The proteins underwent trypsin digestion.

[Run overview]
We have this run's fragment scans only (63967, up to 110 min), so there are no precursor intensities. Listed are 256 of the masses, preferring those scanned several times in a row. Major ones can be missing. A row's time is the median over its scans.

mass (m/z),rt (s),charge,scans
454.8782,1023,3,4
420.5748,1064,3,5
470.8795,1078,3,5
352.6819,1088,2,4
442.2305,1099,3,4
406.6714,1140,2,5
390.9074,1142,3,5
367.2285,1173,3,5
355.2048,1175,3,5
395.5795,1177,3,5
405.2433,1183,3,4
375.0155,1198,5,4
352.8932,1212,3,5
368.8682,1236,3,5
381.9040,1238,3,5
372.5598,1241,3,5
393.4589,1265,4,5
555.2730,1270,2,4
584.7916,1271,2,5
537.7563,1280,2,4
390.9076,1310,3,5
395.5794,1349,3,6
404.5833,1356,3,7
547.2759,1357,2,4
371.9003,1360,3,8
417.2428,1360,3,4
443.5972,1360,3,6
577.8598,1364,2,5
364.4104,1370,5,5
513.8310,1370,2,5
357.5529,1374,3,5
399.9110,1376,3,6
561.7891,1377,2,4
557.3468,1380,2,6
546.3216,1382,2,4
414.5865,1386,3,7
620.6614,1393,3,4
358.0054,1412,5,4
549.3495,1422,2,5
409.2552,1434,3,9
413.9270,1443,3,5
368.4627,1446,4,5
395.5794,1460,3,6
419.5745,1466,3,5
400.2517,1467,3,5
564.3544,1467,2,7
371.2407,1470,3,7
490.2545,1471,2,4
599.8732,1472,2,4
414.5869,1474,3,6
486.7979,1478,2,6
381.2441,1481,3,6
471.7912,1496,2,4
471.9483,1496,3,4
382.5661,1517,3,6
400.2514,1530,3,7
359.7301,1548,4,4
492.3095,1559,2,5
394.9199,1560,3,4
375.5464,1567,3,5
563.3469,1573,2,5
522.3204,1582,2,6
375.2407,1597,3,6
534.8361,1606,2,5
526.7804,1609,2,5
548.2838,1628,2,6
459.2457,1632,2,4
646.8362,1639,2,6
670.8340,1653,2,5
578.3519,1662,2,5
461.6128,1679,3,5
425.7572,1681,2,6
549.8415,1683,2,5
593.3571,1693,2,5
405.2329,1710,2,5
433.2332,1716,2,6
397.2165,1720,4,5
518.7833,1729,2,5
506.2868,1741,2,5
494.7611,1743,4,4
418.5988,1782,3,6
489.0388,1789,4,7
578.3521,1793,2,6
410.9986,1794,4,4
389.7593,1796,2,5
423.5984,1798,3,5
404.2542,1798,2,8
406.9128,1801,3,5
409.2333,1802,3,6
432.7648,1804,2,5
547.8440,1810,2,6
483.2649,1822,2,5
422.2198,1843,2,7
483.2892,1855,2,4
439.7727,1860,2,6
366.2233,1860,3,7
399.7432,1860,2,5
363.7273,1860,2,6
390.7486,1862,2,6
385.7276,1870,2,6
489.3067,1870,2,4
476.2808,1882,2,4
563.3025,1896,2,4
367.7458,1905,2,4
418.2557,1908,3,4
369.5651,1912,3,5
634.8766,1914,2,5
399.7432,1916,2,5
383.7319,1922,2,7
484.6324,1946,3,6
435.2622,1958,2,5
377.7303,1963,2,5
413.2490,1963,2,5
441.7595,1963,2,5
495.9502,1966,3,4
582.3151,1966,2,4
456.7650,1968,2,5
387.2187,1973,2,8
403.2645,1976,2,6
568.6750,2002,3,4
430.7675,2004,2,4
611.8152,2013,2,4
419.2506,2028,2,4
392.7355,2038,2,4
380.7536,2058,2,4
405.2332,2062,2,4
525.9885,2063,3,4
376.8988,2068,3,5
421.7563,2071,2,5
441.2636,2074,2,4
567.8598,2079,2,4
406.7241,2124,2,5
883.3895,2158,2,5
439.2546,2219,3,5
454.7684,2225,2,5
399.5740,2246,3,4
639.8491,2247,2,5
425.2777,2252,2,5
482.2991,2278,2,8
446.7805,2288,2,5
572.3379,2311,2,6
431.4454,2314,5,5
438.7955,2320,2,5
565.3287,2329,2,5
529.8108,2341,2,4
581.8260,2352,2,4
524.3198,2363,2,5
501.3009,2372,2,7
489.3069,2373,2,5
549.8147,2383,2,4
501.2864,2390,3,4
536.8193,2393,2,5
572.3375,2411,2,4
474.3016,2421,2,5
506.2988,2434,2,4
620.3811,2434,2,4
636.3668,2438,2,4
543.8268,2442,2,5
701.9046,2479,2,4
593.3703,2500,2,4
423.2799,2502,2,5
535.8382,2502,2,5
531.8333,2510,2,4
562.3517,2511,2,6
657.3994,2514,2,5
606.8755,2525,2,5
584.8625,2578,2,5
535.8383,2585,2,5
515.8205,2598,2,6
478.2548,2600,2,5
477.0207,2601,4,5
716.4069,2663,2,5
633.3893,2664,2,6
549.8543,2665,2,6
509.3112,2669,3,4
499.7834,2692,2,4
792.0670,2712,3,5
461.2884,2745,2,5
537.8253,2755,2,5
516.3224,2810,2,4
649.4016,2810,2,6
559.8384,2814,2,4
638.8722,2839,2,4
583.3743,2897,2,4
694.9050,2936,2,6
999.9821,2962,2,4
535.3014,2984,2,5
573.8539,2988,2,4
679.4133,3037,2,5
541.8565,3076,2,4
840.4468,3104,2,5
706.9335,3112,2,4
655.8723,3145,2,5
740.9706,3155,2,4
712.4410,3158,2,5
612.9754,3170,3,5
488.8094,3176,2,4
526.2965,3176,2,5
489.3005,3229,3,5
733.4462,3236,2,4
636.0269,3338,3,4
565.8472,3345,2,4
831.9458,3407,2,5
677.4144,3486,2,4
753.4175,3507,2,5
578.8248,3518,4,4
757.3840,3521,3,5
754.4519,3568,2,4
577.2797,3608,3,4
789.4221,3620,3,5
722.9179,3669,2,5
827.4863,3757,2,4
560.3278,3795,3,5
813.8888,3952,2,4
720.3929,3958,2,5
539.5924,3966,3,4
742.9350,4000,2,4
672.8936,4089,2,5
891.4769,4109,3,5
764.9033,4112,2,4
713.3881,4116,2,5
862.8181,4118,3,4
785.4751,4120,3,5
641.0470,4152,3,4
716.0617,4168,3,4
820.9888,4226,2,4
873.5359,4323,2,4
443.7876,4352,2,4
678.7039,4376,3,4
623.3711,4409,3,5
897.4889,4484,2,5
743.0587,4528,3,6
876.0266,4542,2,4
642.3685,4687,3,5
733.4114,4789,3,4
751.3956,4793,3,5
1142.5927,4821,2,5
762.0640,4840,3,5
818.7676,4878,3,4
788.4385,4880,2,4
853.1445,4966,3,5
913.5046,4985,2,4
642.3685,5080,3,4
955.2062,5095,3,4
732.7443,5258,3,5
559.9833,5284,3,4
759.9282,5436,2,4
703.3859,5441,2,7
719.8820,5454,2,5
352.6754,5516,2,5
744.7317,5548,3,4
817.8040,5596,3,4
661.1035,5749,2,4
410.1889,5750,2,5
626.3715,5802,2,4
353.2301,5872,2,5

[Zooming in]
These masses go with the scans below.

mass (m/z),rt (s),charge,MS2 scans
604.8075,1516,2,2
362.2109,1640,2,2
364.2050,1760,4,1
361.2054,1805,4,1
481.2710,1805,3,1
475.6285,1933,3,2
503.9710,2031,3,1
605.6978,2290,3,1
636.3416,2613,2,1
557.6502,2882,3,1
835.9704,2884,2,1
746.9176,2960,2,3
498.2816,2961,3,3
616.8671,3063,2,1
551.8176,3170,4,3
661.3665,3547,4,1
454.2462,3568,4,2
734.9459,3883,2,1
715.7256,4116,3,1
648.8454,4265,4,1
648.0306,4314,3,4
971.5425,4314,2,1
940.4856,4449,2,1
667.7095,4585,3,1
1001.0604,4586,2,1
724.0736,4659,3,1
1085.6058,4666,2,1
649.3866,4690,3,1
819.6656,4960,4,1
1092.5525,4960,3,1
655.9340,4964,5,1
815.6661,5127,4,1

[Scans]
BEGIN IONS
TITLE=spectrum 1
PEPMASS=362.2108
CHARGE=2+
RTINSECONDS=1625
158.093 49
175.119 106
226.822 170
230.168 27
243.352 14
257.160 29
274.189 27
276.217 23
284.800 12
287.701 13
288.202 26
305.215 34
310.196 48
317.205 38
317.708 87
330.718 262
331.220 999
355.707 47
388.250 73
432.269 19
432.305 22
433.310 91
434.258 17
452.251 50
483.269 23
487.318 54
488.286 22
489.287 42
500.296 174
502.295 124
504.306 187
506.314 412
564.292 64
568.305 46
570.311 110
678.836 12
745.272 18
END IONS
Call: not identified

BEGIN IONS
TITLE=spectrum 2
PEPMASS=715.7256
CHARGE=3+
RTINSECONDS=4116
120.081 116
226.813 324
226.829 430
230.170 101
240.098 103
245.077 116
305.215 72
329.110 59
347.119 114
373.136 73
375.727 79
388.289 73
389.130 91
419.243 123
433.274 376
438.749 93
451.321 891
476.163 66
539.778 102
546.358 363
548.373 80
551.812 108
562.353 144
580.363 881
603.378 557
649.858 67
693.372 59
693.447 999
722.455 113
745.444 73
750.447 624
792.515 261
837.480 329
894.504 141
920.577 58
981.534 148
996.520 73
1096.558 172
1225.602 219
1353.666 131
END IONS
Call: [TMTpro]-QLGFSGSDEQVLEK[TMTpro], near certain, 99%
Ions assigned: immonium F 120.081; int DE 245.077; whole tag 305.215; int SGSD 347.119; int DEQ 373.136; int GSDE 389.130; b1 433.274; y1 451.321; b2 546.358; y2-H2O 562.353; y2 580.363; b3 603.378; y3 693.447; a4 722.455; b4 750.447; y4 792.515; b5 837.480; b6 894.504; y5 920.577; b7 981.534; b8 1096.558; b9 1225.602; b10 1353.666

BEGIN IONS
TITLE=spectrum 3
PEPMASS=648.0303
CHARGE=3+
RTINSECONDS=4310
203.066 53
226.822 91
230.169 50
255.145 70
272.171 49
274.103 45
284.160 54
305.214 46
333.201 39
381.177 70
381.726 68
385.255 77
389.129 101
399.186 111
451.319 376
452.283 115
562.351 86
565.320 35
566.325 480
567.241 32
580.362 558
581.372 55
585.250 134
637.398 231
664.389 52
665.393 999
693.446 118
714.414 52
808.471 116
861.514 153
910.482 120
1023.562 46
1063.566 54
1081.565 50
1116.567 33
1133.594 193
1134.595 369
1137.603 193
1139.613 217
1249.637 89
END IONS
Call: [TMTpro]-FNVPVSDADIEK[TMTpro], near certain, 99%
Ions assigned: int SD 203.066; int SDA 274.103; int PVS 284.160; whole tag 305.214; int SDAD 389.129; int PVSD 399.186; y1 451.319; b1 452.283; y2-H2O 562.351; b2 566.325; y2 580.362; int PVSDAD 585.250; a3 637.398; b3 665.393; y3 693.446; y4 808.471; b5 861.514; b7 1063.566; y7 1081.565; b9 1249.637
Likely interfering peptide: [TMTpro]-FELSEIPR/2 at m/z 647.87, with y2 272.171; y3 385.255; y6 714.414; b5 910.482; b6 1023.562

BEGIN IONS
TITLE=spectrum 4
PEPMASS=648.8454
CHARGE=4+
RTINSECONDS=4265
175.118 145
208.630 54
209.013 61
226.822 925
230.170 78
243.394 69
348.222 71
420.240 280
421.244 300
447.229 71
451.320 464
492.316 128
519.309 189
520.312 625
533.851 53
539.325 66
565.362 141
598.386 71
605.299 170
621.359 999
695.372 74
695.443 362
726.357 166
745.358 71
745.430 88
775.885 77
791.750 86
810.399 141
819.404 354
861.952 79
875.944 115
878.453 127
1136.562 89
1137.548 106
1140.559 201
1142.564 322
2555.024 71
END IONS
Call: [TMTpro]-FQDEEVQRDVSIM[Oxidation]PFK[TMTpro], near certain, 99%
Ions assigned: y3²⁺ 348.222; int VSIM[Oxidation] 447.229; y1 451.320; y2 598.386; b3 695.372; y3 695.443; b9²⁺ 726.357; b10²⁺ 775.885; b11-H2O²⁺ 810.399; b11²⁺ 819.404; b12²⁺ 875.944

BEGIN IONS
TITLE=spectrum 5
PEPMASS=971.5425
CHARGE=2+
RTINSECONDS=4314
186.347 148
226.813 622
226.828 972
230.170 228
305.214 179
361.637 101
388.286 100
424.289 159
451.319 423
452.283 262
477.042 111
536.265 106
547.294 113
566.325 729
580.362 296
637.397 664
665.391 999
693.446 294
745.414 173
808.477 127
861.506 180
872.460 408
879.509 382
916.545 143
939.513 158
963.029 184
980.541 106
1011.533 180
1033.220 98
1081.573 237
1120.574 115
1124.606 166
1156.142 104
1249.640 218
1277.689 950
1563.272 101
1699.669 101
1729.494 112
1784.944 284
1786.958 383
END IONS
Same neutral mass as scan 3, at another charge and at about the same time. The peaks in common include that scan's b3, b5, b9, y1, y2, y3, y4 and y7.
Call: [TMTpro]-FNVPVSDADIEK[TMTpro], near certain, 99%
Ions assigned: whole tag 305.214; a1 424.289; y1 451.319; b1 452.283; b2 566.325; y2 580.362; a3 637.397; b3 665.391; y3 693.446; b4-NH3 745.414; y4 808.477; b5 861.506; y5 879.509; p-NH3²⁺ 963.029; y7 1081.573; b9 1249.640; y9 1277.689

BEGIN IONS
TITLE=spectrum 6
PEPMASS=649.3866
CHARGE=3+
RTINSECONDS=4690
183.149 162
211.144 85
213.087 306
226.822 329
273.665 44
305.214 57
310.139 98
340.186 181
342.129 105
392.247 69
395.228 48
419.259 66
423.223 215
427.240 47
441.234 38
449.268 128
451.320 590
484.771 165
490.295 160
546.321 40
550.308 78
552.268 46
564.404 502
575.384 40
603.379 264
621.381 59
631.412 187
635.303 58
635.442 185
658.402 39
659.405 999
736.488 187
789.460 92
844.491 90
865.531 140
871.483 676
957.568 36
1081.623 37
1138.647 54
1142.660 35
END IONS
Call: [TMTpro]-SGPLPDPIETAIK[TMTpro], near certain, 99%
Ions assigned: int PL-CO 183.149; int PL 211.144; int PD 213.087; whole tag 305.214; int PDP 310.139; int PIE 340.186; b1 392.247; int PLPD 423.223; int PIET 441.234; b2 449.268; y1 451.320; b3 546.321; int PDPIE 552.268; y2 564.404; a4 631.412; y3 635.442; b4 659.405; y4 736.488; y5 865.531; b6 871.483; b8 1081.623

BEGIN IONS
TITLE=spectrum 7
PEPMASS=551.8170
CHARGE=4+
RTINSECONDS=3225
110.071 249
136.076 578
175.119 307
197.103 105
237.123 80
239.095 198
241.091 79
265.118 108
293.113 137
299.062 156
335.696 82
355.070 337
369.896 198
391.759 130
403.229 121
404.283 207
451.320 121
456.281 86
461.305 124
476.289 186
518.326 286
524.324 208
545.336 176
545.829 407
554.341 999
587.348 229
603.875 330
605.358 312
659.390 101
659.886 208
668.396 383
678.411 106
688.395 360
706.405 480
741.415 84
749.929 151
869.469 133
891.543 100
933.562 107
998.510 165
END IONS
Call: [TMTpro]-VGGSTYQ[Deamidated]VPVEVRPVRR, near certain, 99%
Ions assigned: immonium Y 136.076; y1 175.119; int TY-CO 237.123; int TY 265.118; int YQ[Deamidated] 293.113; y9³⁺ 369.896; y6²⁺ 391.759; b1 404.283; y7²⁺ 456.281; b2 461.305; b3 518.326; y9-H2O²⁺ 545.336; y9-NH3²⁺ 545.829; y9²⁺ 554.341; b4-H2O 587.348; y10²⁺ 603.875; b4 605.358; y11-H2O²⁺ 659.390; y11-NH3²⁺ 659.886; y11²⁺ 668.396; a5 678.411; b5-H2O 688.395; b5 706.405; y12-NH3²⁺ 741.415; y12²⁺ 749.929; b6 869.469; b7 998.510

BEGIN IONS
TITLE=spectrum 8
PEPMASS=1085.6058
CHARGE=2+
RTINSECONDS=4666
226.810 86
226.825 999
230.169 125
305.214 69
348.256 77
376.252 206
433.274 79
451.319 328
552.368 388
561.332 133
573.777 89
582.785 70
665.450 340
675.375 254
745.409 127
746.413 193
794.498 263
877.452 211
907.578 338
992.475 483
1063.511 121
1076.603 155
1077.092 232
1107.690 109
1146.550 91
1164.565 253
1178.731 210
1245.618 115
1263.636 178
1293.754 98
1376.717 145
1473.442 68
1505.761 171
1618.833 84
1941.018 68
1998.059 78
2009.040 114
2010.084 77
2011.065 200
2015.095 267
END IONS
Call: [TMTpro]-AGQNAMDATVLEITK[TMTpro], near certain, 99%
Ions assigned: whole tag 305.214; a1 348.256; b1 376.252; b2 433.274; y1 451.319; y2 552.368; b3 561.332; y3 665.450; b4 675.375; b5 746.413; y4 794.498; b6 877.452; y5 907.578; b7 992.475; b8 1063.511; p-H2O²⁺ 1076.603; p-NH3²⁺ 1077.092; y7 1107.690; b9-H2O 1146.550; b9 1164.565; y8 1178.731; b10-H2O 1245.618; b10 1263.636; y9 1293.754; b11 1376.717; b12 1505.761; b13 1618.833

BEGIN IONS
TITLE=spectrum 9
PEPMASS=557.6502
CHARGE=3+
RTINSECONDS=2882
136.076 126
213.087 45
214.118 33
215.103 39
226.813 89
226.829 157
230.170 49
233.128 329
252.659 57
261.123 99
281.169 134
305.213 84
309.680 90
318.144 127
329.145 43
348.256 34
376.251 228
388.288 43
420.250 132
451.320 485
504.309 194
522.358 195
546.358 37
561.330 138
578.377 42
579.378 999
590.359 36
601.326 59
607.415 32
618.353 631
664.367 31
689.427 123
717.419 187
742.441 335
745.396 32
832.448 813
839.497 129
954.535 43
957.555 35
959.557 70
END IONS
Call: [TMTpro]-AQGGVDPYGAK[TMTpro], near certain, 99%
Ions assigned: immonium Y 136.076; int DP 213.087; int GGV 214.118; int VD 215.103; int PY-CO 233.128; int PY 261.123; whole tag 305.213; int PYG 318.144; int GGVD 329.145; a1 348.256; b1 376.251; y5²⁺ 420.250; y1 451.320; b2 504.309; y2 522.358; b3 561.330; y3 579.378; a4 590.359; b4-NH3 601.326; b4 618.353; a5 689.427; b5 717.419; y4 742.441; b6 832.448; y5 839.497

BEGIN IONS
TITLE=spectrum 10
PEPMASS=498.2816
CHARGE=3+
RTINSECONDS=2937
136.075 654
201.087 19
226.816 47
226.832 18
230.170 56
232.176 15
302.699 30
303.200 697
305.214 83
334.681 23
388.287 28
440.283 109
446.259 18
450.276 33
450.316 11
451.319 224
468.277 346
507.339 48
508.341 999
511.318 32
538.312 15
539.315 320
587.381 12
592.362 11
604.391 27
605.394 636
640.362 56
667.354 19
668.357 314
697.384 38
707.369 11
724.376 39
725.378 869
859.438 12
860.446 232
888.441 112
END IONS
Call: [TMTpro]-YAEGYPGK[TMTpro], near certain, 99%
Ions assigned: immonium Y 136.075; int AE 201.087; y3²⁺ 303.200; whole tag 305.214; a1 440.283; y1 451.319; b1 468.277; y2 508.341; a2 511.318; b2 539.315; y3-H2O 587.381; y3 605.394; a3 640.362; b3 668.357; a4 697.384; b4-H2O 707.369; b4 725.378; a5 860.446; b5 888.441

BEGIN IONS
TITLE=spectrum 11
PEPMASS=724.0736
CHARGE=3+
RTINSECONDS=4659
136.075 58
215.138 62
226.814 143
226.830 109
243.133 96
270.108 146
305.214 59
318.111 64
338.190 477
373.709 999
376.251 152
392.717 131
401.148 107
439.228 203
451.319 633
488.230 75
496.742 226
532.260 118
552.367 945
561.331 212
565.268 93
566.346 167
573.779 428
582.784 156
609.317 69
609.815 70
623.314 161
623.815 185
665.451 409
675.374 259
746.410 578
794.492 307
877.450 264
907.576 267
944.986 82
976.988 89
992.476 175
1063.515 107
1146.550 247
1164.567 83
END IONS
The same neutral mass as scan 8, at another charge and at about the same time. Shared peaks include that scan's b7, b8, b9, y1, y2, y3, y4 and y5.
Call: [TMTpro]-AGQNAMDATVLEITK[TMTpro], near certain, 99%
Ions assigned: int IT 215.138; int LE 243.133; whole tag 305.214; int AMD 318.111; b1 376.251; y1 451.319; y2 552.367; b3 561.331; y3 665.451; b4 675.374; b5 746.410; y4 794.492; b6 877.450; y5 907.576; b7 992.476; b8 1063.515; b9-H2O 1146.550; b9 1164.567

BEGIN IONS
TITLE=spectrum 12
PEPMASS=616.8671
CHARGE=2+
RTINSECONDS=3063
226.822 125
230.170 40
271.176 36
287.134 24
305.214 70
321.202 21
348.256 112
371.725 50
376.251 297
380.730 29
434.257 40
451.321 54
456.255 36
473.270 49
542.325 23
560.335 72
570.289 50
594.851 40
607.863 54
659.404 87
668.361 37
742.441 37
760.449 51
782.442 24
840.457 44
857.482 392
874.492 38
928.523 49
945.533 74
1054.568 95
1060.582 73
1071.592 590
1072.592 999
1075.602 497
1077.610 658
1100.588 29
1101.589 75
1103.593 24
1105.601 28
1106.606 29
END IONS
Call: [TMTpro]-APSVTNALR, near certain, 99%
Ions assigned: y2-NH3 271.176; int TNA 287.134; whole tag 305.214; a1 348.256; b1 376.251; y4-NH3 456.255; b3-H2O 542.325; b3 560.335; int PSVTNA 570.289; p-H2O²⁺ 607.863; b4 659.404; b5-H2O 742.441; b5 760.449; y8-NH3 840.457; y8 857.482; b6 874.492; b7 945.533

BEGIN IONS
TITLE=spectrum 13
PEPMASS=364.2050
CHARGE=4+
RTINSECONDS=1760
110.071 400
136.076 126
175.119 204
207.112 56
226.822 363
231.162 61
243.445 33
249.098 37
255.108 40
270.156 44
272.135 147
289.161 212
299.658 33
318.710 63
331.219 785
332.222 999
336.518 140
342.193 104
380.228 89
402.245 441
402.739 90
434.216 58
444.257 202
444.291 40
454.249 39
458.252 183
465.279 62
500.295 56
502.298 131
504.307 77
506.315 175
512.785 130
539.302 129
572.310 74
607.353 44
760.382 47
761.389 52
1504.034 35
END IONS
Call: [TMTpro]-RYYQHLNR, near certain, 99%
Ions assigned: immonium H 110.071; immonium Y 136.076; y1 175.119; b1²⁺ 231.162; y4²⁺ 270.156; y2-NH3 272.135; y2 289.161; y3 402.245; b4²⁺ 458.252; y4 539.302; b2-NH3 607.353

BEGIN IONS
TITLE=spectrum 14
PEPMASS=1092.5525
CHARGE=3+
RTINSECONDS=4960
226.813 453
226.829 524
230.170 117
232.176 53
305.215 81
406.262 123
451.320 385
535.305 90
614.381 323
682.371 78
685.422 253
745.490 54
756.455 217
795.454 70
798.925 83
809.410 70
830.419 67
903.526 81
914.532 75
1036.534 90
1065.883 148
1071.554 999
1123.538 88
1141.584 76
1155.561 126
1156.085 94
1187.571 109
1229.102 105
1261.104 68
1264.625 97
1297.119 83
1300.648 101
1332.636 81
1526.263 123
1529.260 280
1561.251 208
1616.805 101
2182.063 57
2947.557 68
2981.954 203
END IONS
Call: [TMTpro]-TEFLFM[Oxidation]DRDALPTEEEQFAAYK[TMTpro], near certain, 99%
Ions assigned: whole tag 305.215; b1 406.262; y1 451.320; b2 535.305; y2 614.381; b3 682.371; y3 685.422; y4 756.455; b4 795.454; b11²⁺ 830.419; y5 903.526; y15²⁺ 1036.534; b6-H2O 1071.554; y11 1616.805

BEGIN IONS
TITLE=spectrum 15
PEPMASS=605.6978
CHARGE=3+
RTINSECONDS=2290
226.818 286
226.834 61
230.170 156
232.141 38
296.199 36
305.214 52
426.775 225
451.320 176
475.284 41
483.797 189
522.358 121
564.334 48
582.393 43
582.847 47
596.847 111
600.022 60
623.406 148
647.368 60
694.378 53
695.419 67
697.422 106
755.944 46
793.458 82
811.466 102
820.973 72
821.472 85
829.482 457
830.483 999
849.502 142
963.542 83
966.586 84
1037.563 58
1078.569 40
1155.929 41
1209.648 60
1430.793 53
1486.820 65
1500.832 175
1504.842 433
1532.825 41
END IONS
Call: [TMTpro]-K[TMTpro]DNPETAK[TMTpro], near certain, 99%
Ions assigned: whole tag 305.214; b2²⁺ 426.775; y1 451.320; b3-NH3²⁺ 475.284; b3²⁺ 483.797; y2 522.358; b5²⁺ 596.847; p-NH3³⁺ 600.022; y3 623.406; b6²⁺ 647.368; y5 849.502; y6 963.542; b3 966.586; y7 1078.569

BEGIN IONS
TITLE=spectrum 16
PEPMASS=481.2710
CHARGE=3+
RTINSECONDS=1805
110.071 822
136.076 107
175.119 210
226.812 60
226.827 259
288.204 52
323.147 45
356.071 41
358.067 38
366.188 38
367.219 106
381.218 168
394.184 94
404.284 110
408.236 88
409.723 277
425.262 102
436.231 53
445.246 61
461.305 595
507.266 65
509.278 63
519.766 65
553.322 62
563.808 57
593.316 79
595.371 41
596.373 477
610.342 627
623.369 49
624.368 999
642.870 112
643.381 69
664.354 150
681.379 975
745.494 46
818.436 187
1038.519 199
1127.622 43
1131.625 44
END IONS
Call: [TMTpro]-VGYHAGQHIR, near certain, 99%
Ions assigned: immonium H 110.071; immonium Y 136.076; y1 175.119; y2 288.204; int GQH 323.147; b4²⁺ 381.218; int HAGQ 394.184; b1 404.284; y3-NH3 408.236; y7²⁺ 409.723; y3 425.262; int GQHI 436.231; b6²⁺ 445.246; b2 461.305; b7²⁺ 509.278; y9²⁺ 519.766; y4 553.322; y5-NH3 593.316; a3 596.373; y5 610.342; b3 624.368; y6-NH3 664.354; y6 681.379; y7 818.436; y9 1038.519

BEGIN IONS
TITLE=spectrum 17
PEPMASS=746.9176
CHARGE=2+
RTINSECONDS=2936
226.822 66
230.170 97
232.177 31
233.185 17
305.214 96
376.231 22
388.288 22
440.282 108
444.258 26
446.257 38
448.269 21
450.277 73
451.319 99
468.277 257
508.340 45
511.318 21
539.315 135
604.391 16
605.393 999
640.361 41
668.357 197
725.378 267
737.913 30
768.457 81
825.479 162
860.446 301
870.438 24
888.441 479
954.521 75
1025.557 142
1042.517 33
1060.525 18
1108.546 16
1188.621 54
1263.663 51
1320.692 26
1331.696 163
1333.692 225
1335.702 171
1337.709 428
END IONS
The same neutral mass as scan 10, in a different charge state and at about the same time. Shared peaks include scan 10's b1, b2, b3, b4, b5, y1, y2 and y3.
Call: [TMTpro]-YAEGYPGK[TMTpro], near certain, 99%
Ions assigned: whole tag 305.214; a1 440.282; y1 451.319; b1 468.277; y2 508.340; a2 511.318; b2 539.315; y3 605.393; a3 640.361; b3 668.357; b4 725.378; p-H2O²⁺ 737.913; y4 768.457; y5 825.479; a5 860.446; b5-H2O 870.438; b5 888.441; y6 954.521; y7 1025.557; b7 1042.517

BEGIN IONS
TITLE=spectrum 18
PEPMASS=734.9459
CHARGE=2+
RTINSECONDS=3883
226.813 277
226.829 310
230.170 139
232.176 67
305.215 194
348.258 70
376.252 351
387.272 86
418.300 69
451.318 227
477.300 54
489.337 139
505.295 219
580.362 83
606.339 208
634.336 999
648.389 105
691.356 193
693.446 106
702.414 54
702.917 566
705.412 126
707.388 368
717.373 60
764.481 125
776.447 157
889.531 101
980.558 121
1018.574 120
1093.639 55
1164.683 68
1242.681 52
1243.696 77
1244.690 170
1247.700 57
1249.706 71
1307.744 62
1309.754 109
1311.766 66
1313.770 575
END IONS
Call: [TMTpro]-ALSEALEK[TMTpro], near certain, 99%
Ions assigned: whole tag 305.215; a1 348.258; b1 376.252; y1 451.318; b2 489.337; y2 580.362; y3 693.446; b4 705.412; y4 764.481; b5 776.447; b6 889.531; y6 980.558; b7 1018.574; y7 1093.639

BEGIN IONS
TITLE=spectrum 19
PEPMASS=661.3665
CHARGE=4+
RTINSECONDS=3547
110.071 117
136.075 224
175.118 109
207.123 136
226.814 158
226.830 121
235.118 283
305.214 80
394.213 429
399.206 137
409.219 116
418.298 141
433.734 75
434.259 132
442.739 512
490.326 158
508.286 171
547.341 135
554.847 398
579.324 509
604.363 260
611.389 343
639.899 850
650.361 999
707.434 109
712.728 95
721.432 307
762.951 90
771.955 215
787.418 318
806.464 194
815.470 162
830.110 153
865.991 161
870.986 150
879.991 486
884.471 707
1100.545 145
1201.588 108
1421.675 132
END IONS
Call: [TMTpro]-ELK[TMTpro]ELGYTSEPHAAVAYR, near certain, 99%
Ions assigned: immonium H 110.071; immonium Y 136.075; y1 175.118; int PH-CO 207.123; int PH 235.118; whole tag 305.214; y7²⁺ 394.213; y3 409.219; b1 434.259; y8²⁺ 442.739; b3²⁺ 490.326; y4 508.286; b2 547.341; b4²⁺ 554.847; y5 579.324; b5²⁺ 611.389; b6²⁺ 639.899; y6 650.361; b7²⁺ 721.432; b8-H2O²⁺ 762.951; b8²⁺ 771.955; y7 787.418; b9-H2O²⁺ 806.464; b9²⁺ 815.470; b10-H2O²⁺ 870.986; b10²⁺ 879.991; y8 884.471; y10 1100.545; y11 1201.588; y13 1421.675

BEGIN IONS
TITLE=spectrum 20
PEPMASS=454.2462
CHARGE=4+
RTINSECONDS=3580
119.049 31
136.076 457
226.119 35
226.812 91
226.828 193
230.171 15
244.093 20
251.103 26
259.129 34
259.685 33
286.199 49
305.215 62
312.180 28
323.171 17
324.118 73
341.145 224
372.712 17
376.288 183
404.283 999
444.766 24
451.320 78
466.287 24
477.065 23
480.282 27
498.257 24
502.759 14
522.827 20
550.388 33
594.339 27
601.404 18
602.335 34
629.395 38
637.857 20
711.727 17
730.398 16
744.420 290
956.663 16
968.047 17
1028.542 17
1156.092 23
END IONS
Call: unknown

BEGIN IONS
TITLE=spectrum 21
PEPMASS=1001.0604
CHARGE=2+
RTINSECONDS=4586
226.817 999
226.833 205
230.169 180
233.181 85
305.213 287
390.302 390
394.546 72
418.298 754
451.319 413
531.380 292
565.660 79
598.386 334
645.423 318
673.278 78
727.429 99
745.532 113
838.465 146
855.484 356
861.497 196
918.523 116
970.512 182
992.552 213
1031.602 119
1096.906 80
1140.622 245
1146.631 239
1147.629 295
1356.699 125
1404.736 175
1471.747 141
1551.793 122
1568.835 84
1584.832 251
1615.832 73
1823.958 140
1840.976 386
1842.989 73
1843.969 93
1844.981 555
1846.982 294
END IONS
Call: [TMTpro]-ILNSEGLDQEFK[TMTpro], near certain, 99%
Ions assigned: whole tag 305.213; a1 390.302; b1 418.298; y1 451.319; b2 531.380; y2 598.386; b3 645.423; y3 727.429; y4-NH3 838.465; y4 855.484; b5 861.497; b6 918.523; y5 970.512; p-NH3²⁺ 992.552; b7 1031.602; y7 1140.622; b8 1146.631; b8 isotope 1147.629; y9 1356.699

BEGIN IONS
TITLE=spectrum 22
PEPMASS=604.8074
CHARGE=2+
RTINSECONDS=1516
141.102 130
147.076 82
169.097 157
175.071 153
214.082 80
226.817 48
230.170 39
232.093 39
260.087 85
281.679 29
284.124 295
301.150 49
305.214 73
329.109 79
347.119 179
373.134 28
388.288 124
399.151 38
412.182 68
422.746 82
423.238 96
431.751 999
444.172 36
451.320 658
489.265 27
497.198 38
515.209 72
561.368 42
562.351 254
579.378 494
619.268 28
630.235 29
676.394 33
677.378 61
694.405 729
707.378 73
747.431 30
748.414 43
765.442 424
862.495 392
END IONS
Call: SSGDPADQK[TMTpro], near certain, 99%
Ions assigned: int PA-CO 141.102; a2 147.076; int PA 169.097; b2 175.071; b3-H2O 214.082; b3 232.093; int SGD 260.087; int DPA 284.124; whole tag 305.214; b4-H2O 329.109; b4 347.119; int DPAD 399.151; int PADQ 412.182; y5-H2O²⁺ 422.746; y5-NH3²⁺ 423.238; y5²⁺ 431.751; b5 444.172; y1 451.320; y6²⁺ 489.265; b6-H2O 497.198; b6 515.209; y2-H2O 561.368; y2-NH3 562.351; y2 579.378; b7 630.235; y3-H2O 676.394; y3-NH3 677.378; y3 694.405; y4-H2O 747.431; y4-NH3 748.414; y4 765.442; y5 862.495

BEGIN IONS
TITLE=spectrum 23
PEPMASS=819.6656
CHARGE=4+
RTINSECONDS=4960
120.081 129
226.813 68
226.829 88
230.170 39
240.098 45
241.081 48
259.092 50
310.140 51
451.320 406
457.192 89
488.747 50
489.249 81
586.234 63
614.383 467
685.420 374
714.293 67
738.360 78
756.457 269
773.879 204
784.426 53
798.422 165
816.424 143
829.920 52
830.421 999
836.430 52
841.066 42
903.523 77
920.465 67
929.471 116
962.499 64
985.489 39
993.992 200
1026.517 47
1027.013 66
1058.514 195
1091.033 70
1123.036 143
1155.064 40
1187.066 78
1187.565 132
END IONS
Same neutral mass as scan 14, in a different charge state and at about the same time. The peaks in common include scan 14's b11²⁺, y1, y2, y3, y4 and y5.
Call: [TMTpro]-TEFLFM[Oxidation]DRDALPTEEEQFAAYK[TMTpro], near certain, 99%
Ions assigned: immonium F 120.081; int EE-H2O 241.081; int EE 259.092; y1 451.320; int PTEE 457.192; int PTEEE 586.234; y2 614.383; y3 685.420; int PTEEEQ 714.293; b9²⁺ 738.360; y4 756.457; b10²⁺ 773.879; b11²⁺ 830.421; y5 903.523; b13-H2O²⁺ 920.465; b13²⁺ 929.471; b14-NH3²⁺ 985.489; b14²⁺ 993.992; b15²⁺ 1058.514; b16²⁺ 1123.036; b17²⁺ 1187.066; b17²⁺ isotope 1187.565

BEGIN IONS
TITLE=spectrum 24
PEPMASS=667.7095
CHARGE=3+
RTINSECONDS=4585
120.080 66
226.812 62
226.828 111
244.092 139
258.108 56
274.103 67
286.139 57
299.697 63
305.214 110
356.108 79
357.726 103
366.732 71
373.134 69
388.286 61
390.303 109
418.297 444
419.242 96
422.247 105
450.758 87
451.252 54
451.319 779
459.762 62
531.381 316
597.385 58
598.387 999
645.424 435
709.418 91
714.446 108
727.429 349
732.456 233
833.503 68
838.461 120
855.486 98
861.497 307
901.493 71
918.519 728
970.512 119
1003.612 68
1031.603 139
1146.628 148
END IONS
The same neutral mass as scan 21, in a different charge state and at about the same time. Recurring here: that scan's b6, b7, b8, y1, y2, y3, y4 and y5.
Call: [TMTpro]-ILNSEGLDQEFK[TMTpro], near certain, 99%
Ions assigned: immonium F 120.080; int DQ 244.092; int QE 258.108; int SEG 274.103; int GLD 286.139; y2²⁺ 299.697; whole tag 305.214; int DQE 373.134; a1 390.303; b1 418.297; y4-H2O²⁺ 419.242; y1 451.319; b2 531.381; y2 598.387; b3 645.424; y3-H2O 709.418; b4-H2O 714.446; y3 727.429; b4 732.456; a5 833.503; y4-NH3 838.461; y4 855.486; b5 861.497; b6-NH3 901.493; b6 918.519; y5 970.512; a7 1003.612; b7 1031.603; b8 1146.628

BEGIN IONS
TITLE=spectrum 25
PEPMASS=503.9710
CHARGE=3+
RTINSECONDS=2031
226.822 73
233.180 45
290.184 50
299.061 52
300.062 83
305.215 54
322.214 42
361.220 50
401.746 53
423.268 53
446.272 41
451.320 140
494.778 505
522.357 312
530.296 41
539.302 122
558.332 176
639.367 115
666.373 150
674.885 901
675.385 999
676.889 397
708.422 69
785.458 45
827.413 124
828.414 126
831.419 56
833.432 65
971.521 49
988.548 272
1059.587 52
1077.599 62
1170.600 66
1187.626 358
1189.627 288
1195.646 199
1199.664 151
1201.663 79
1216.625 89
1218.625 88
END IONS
Call: [TMTpro]-RNINADAK[TMTpro], very likely, 90%
Ions assigned: whole tag 305.215; b4²⁺ 401.746; y1 451.320; b6²⁺ 494.778; y2 522.357; b7²⁺ 530.296; b2-NH3 558.332; y4 708.422; b4-NH3 785.458; b6-NH3 971.521; b6 988.548; b7 1059.587

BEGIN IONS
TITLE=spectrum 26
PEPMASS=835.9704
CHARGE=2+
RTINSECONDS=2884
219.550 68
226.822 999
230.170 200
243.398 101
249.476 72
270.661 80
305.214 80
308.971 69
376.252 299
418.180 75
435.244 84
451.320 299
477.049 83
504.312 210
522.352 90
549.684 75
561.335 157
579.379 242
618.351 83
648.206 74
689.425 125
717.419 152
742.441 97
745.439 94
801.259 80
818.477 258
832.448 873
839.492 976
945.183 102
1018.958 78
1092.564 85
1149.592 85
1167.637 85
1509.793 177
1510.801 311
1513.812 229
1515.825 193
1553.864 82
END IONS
Same neutral mass as scan 9, at another charge and at about the same time. Shared peaks include scan 9's b4, b5, b6, y1, y2, y3, y4 and y5.
Call: [TMTpro]-AQGGVDPYGAK[TMTpro], near certain, 99%
Ions assigned: whole tag 305.214; b1 376.252; y1 451.320; b2 504.312; y2 522.352; b3 561.335; y3 579.379; b4 618.351; a5 689.425; b5 717.419; y4 742.441; b6 832.448; y5 839.492; b8 1092.564; b9 1149.592; y9 1167.637

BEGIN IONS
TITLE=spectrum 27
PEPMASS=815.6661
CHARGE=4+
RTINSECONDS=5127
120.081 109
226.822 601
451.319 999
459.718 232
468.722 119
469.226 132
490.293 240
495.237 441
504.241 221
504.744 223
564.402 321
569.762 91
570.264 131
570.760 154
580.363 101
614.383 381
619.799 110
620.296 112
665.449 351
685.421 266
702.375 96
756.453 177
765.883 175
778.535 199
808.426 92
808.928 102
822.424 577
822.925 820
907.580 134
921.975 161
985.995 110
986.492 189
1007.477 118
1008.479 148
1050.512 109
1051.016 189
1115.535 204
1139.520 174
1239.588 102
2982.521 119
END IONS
Relative to scan 23, the neutral mass is about 16.00 Da lighter. The peaks in common include scan 23's y1, y2, y3 and y4. Moved by the same mass, divided by the ion's charge: scan 23's b10²⁺ to 765.883, b11²⁺ to 822.424, b14²⁺ to 985.995, b15²⁺ to 1050.512.
Call: [TMTpro]-TEFLFMDRDALPTEEEQFAAYK[TMTpro], very likely, 90%
Ions assigned: immonium F 120.081; y1 451.319; y2 614.383; y3 685.421; y4 756.453; b10²⁺ 765.883; b11²⁺ 822.424; b11²⁺ isotope 822.925; b14²⁺ 985.995; b14²⁺ isotope 986.492; b15²⁺ 1050.512; b15²⁺ isotope 1051.016
Likely interfering peptide: [TMTpro]-ANPDM[Oxidation]SAMVEGIELTLK[TMTpro]/3 at m/z 815.11, with b2 490.293; y2 564.402; y3 665.449; b4 702.375; y4 778.535; y5 907.580; b7 1007.477

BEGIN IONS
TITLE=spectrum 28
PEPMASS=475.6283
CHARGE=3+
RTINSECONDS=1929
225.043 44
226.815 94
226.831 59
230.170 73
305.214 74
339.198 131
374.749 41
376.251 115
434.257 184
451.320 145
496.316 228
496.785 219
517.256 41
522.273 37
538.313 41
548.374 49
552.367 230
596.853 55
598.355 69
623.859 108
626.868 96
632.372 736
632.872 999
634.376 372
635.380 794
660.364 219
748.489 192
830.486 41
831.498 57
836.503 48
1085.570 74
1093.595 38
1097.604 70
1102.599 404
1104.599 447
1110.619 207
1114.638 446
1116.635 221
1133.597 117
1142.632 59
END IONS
Call: [TMTpro]-ESRPVTK[TMTpro], likely, 65%
Ions assigned: whole tag 305.214; b3²⁺ 339.198; y4²⁺ 374.749; b1 434.257; y1 451.320; y6²⁺ 496.316; y2 552.367; b3-NH3 660.364; y4 748.489

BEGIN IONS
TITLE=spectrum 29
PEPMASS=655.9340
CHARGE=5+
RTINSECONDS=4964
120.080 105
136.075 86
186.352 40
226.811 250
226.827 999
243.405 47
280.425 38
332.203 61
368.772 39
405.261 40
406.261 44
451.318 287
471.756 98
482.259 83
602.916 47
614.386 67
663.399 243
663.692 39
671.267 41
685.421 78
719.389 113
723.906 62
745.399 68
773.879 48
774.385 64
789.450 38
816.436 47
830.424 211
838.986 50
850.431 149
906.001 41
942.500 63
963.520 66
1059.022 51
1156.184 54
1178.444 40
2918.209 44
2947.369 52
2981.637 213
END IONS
The same neutral mass as scan 23, at another charge and at about the same time. The peaks in common include that scan's b10²⁺, b11²⁺, y1, y2 and y3.
Call: [TMTpro]-TEFLFM[Oxidation]DRDALPTEEEQFAAYK[TMTpro], very likely, 90%
Ions assigned: immonium F 120.080; immonium Y 136.075; b1 406.261; y1 451.318; y2 614.386; y3 685.421; b10²⁺ 773.879; b10²⁺ isotope 774.385; b11²⁺ 830.424

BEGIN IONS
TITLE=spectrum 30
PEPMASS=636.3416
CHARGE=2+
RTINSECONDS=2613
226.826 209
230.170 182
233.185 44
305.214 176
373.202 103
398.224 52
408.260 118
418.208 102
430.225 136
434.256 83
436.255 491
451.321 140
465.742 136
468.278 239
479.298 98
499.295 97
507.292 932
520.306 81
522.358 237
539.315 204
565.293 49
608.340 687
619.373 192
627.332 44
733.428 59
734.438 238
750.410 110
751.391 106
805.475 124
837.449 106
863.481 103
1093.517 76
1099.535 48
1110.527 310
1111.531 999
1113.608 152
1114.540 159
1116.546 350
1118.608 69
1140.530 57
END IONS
Call: [TMTpro]-SQVMSPYR, very likely, 90%
Ions assigned: whole tag 305.214; y3-NH3 418.208; b2 520.306; b3 619.373; p-H2O²⁺ 627.332; b4 750.410; b5 837.449

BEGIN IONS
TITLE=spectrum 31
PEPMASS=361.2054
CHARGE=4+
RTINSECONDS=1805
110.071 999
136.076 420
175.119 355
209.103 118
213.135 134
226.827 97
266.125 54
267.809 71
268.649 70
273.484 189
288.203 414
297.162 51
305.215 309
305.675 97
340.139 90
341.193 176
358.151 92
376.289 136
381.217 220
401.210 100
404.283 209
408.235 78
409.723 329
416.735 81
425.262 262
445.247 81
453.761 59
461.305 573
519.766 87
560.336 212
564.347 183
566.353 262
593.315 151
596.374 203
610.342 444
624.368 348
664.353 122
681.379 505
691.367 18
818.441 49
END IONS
Same neutral mass as scan 16, in a different charge state and at about the same time. Shared peaks include scan 16's y1, y2, y3, y5, y6, y7, y7²⁺ and y9²⁺.
Call: [TMTpro]-VGYHAGQHIR, near certain, 99%
Ions assigned: immonium H 110.071; immonium Y 136.076; y1 175.119; int HA 209.103; y3²⁺ 213.135; int QH 266.125; y4-NH3²⁺ 268.649; y7³⁺ 273.484; y2 288.203; y5-NH3²⁺ 297.162; whole tag 305.215; y5²⁺ 305.675; y6²⁺ 341.193; int GYH 358.151; a1 376.289; b4²⁺ 381.217; y7-NH3²⁺ 401.210; b1 404.283; y3-NH3 408.235; y7²⁺ 409.723; b5²⁺ 416.735; y3 425.262; b6²⁺ 445.247; b2 461.305; y9²⁺ 519.766; y5-NH3 593.315; a3 596.374; y5 610.342; b3 624.368; y6-NH3 664.353; y6 681.379; y7 818.441

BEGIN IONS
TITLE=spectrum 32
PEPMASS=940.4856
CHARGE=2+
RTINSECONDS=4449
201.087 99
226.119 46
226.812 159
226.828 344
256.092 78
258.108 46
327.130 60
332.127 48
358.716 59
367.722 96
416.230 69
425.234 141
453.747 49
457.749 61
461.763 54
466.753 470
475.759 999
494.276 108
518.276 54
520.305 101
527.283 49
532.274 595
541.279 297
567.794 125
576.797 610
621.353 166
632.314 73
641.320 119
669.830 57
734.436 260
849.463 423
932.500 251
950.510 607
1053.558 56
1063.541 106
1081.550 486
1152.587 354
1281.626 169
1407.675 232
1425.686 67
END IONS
Call: unidentified

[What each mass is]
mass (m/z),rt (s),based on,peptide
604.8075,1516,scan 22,SSGDPADQK[TMTpro]
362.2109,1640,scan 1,no label
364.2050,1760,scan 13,[TMTpro]-RYYQHLNR
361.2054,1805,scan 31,[TMTpro]-VGYHAGQHIR
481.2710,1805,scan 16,[TMTpro]-VGYHAGQHIR
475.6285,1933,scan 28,[TMTpro]-ESRPVTK[TMTpro] (uncertain)
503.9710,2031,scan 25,[TMTpro]-RNINADAK[TMTpro]
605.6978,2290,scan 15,[TMTpro]-K[TMTpro]DNPETAK[TMTpro]
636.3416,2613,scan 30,[TMTpro]-SQVMSPYR
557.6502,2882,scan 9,[TMTpro]-AQGGVDPYGAK[TMTpro]
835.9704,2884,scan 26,[TMTpro]-AQGGVDPYGAK[TMTpro]
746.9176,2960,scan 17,[TMTpro]-YAEGYPGK[TMTpro]
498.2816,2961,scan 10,[TMTpro]-YAEGYPGK[TMTpro]
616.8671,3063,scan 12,[TMTpro]-APSVTNALR
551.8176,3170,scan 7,[TMTpro]-VGGSTYQ[Deamidated]VPVEVRPVRR
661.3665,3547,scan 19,[TMTpro]-ELK[TMTpro]ELGYTSEPHAAVAYR
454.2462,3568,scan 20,no label
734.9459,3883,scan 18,[TMTpro]-ALSEALEK[TMTpro]
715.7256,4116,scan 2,[TMTpro]-QLGFSGSDEQVLEK[TMTpro]
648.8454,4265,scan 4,[TMTpro]-FQDEEVQRDVSIM[Oxidation]PFK[TMTpro]
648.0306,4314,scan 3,[TMTpro]-FNVPVSDADIEK[TMTpro]
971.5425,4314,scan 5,[TMTpro]-FNVPVSDADIEK[TMTpro]
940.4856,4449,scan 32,no label
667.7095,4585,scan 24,[TMTpro]-ILNSEGLDQEFK[TMTpro]
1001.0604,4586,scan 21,[TMTpro]-ILNSEGLDQEFK[TMTpro]
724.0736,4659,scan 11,[TMTpro]-AGQNAMDATVLEITK[TMTpro]
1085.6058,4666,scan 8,[TMTpro]-AGQNAMDATVLEITK[TMTpro]
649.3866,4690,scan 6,[TMTpro]-SGPLPDPIETAIK[TMTpro]
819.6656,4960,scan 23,[TMTpro]-TEFLFM[Oxidation]DRDALPTEEEQFAAYK[TMTpro]
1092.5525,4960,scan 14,[TMTpro]-TEFLFM[Oxidation]DRDALPTEEEQFAAYK[TMTpro]
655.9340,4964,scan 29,[TMTpro]-TEFLFM[Oxidation]DRDALPTEEEQFAAYK[TMTpro]
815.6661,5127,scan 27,[TMTpro]-TEFLFMDRDALPTEEEQFAAYK[TMTpro]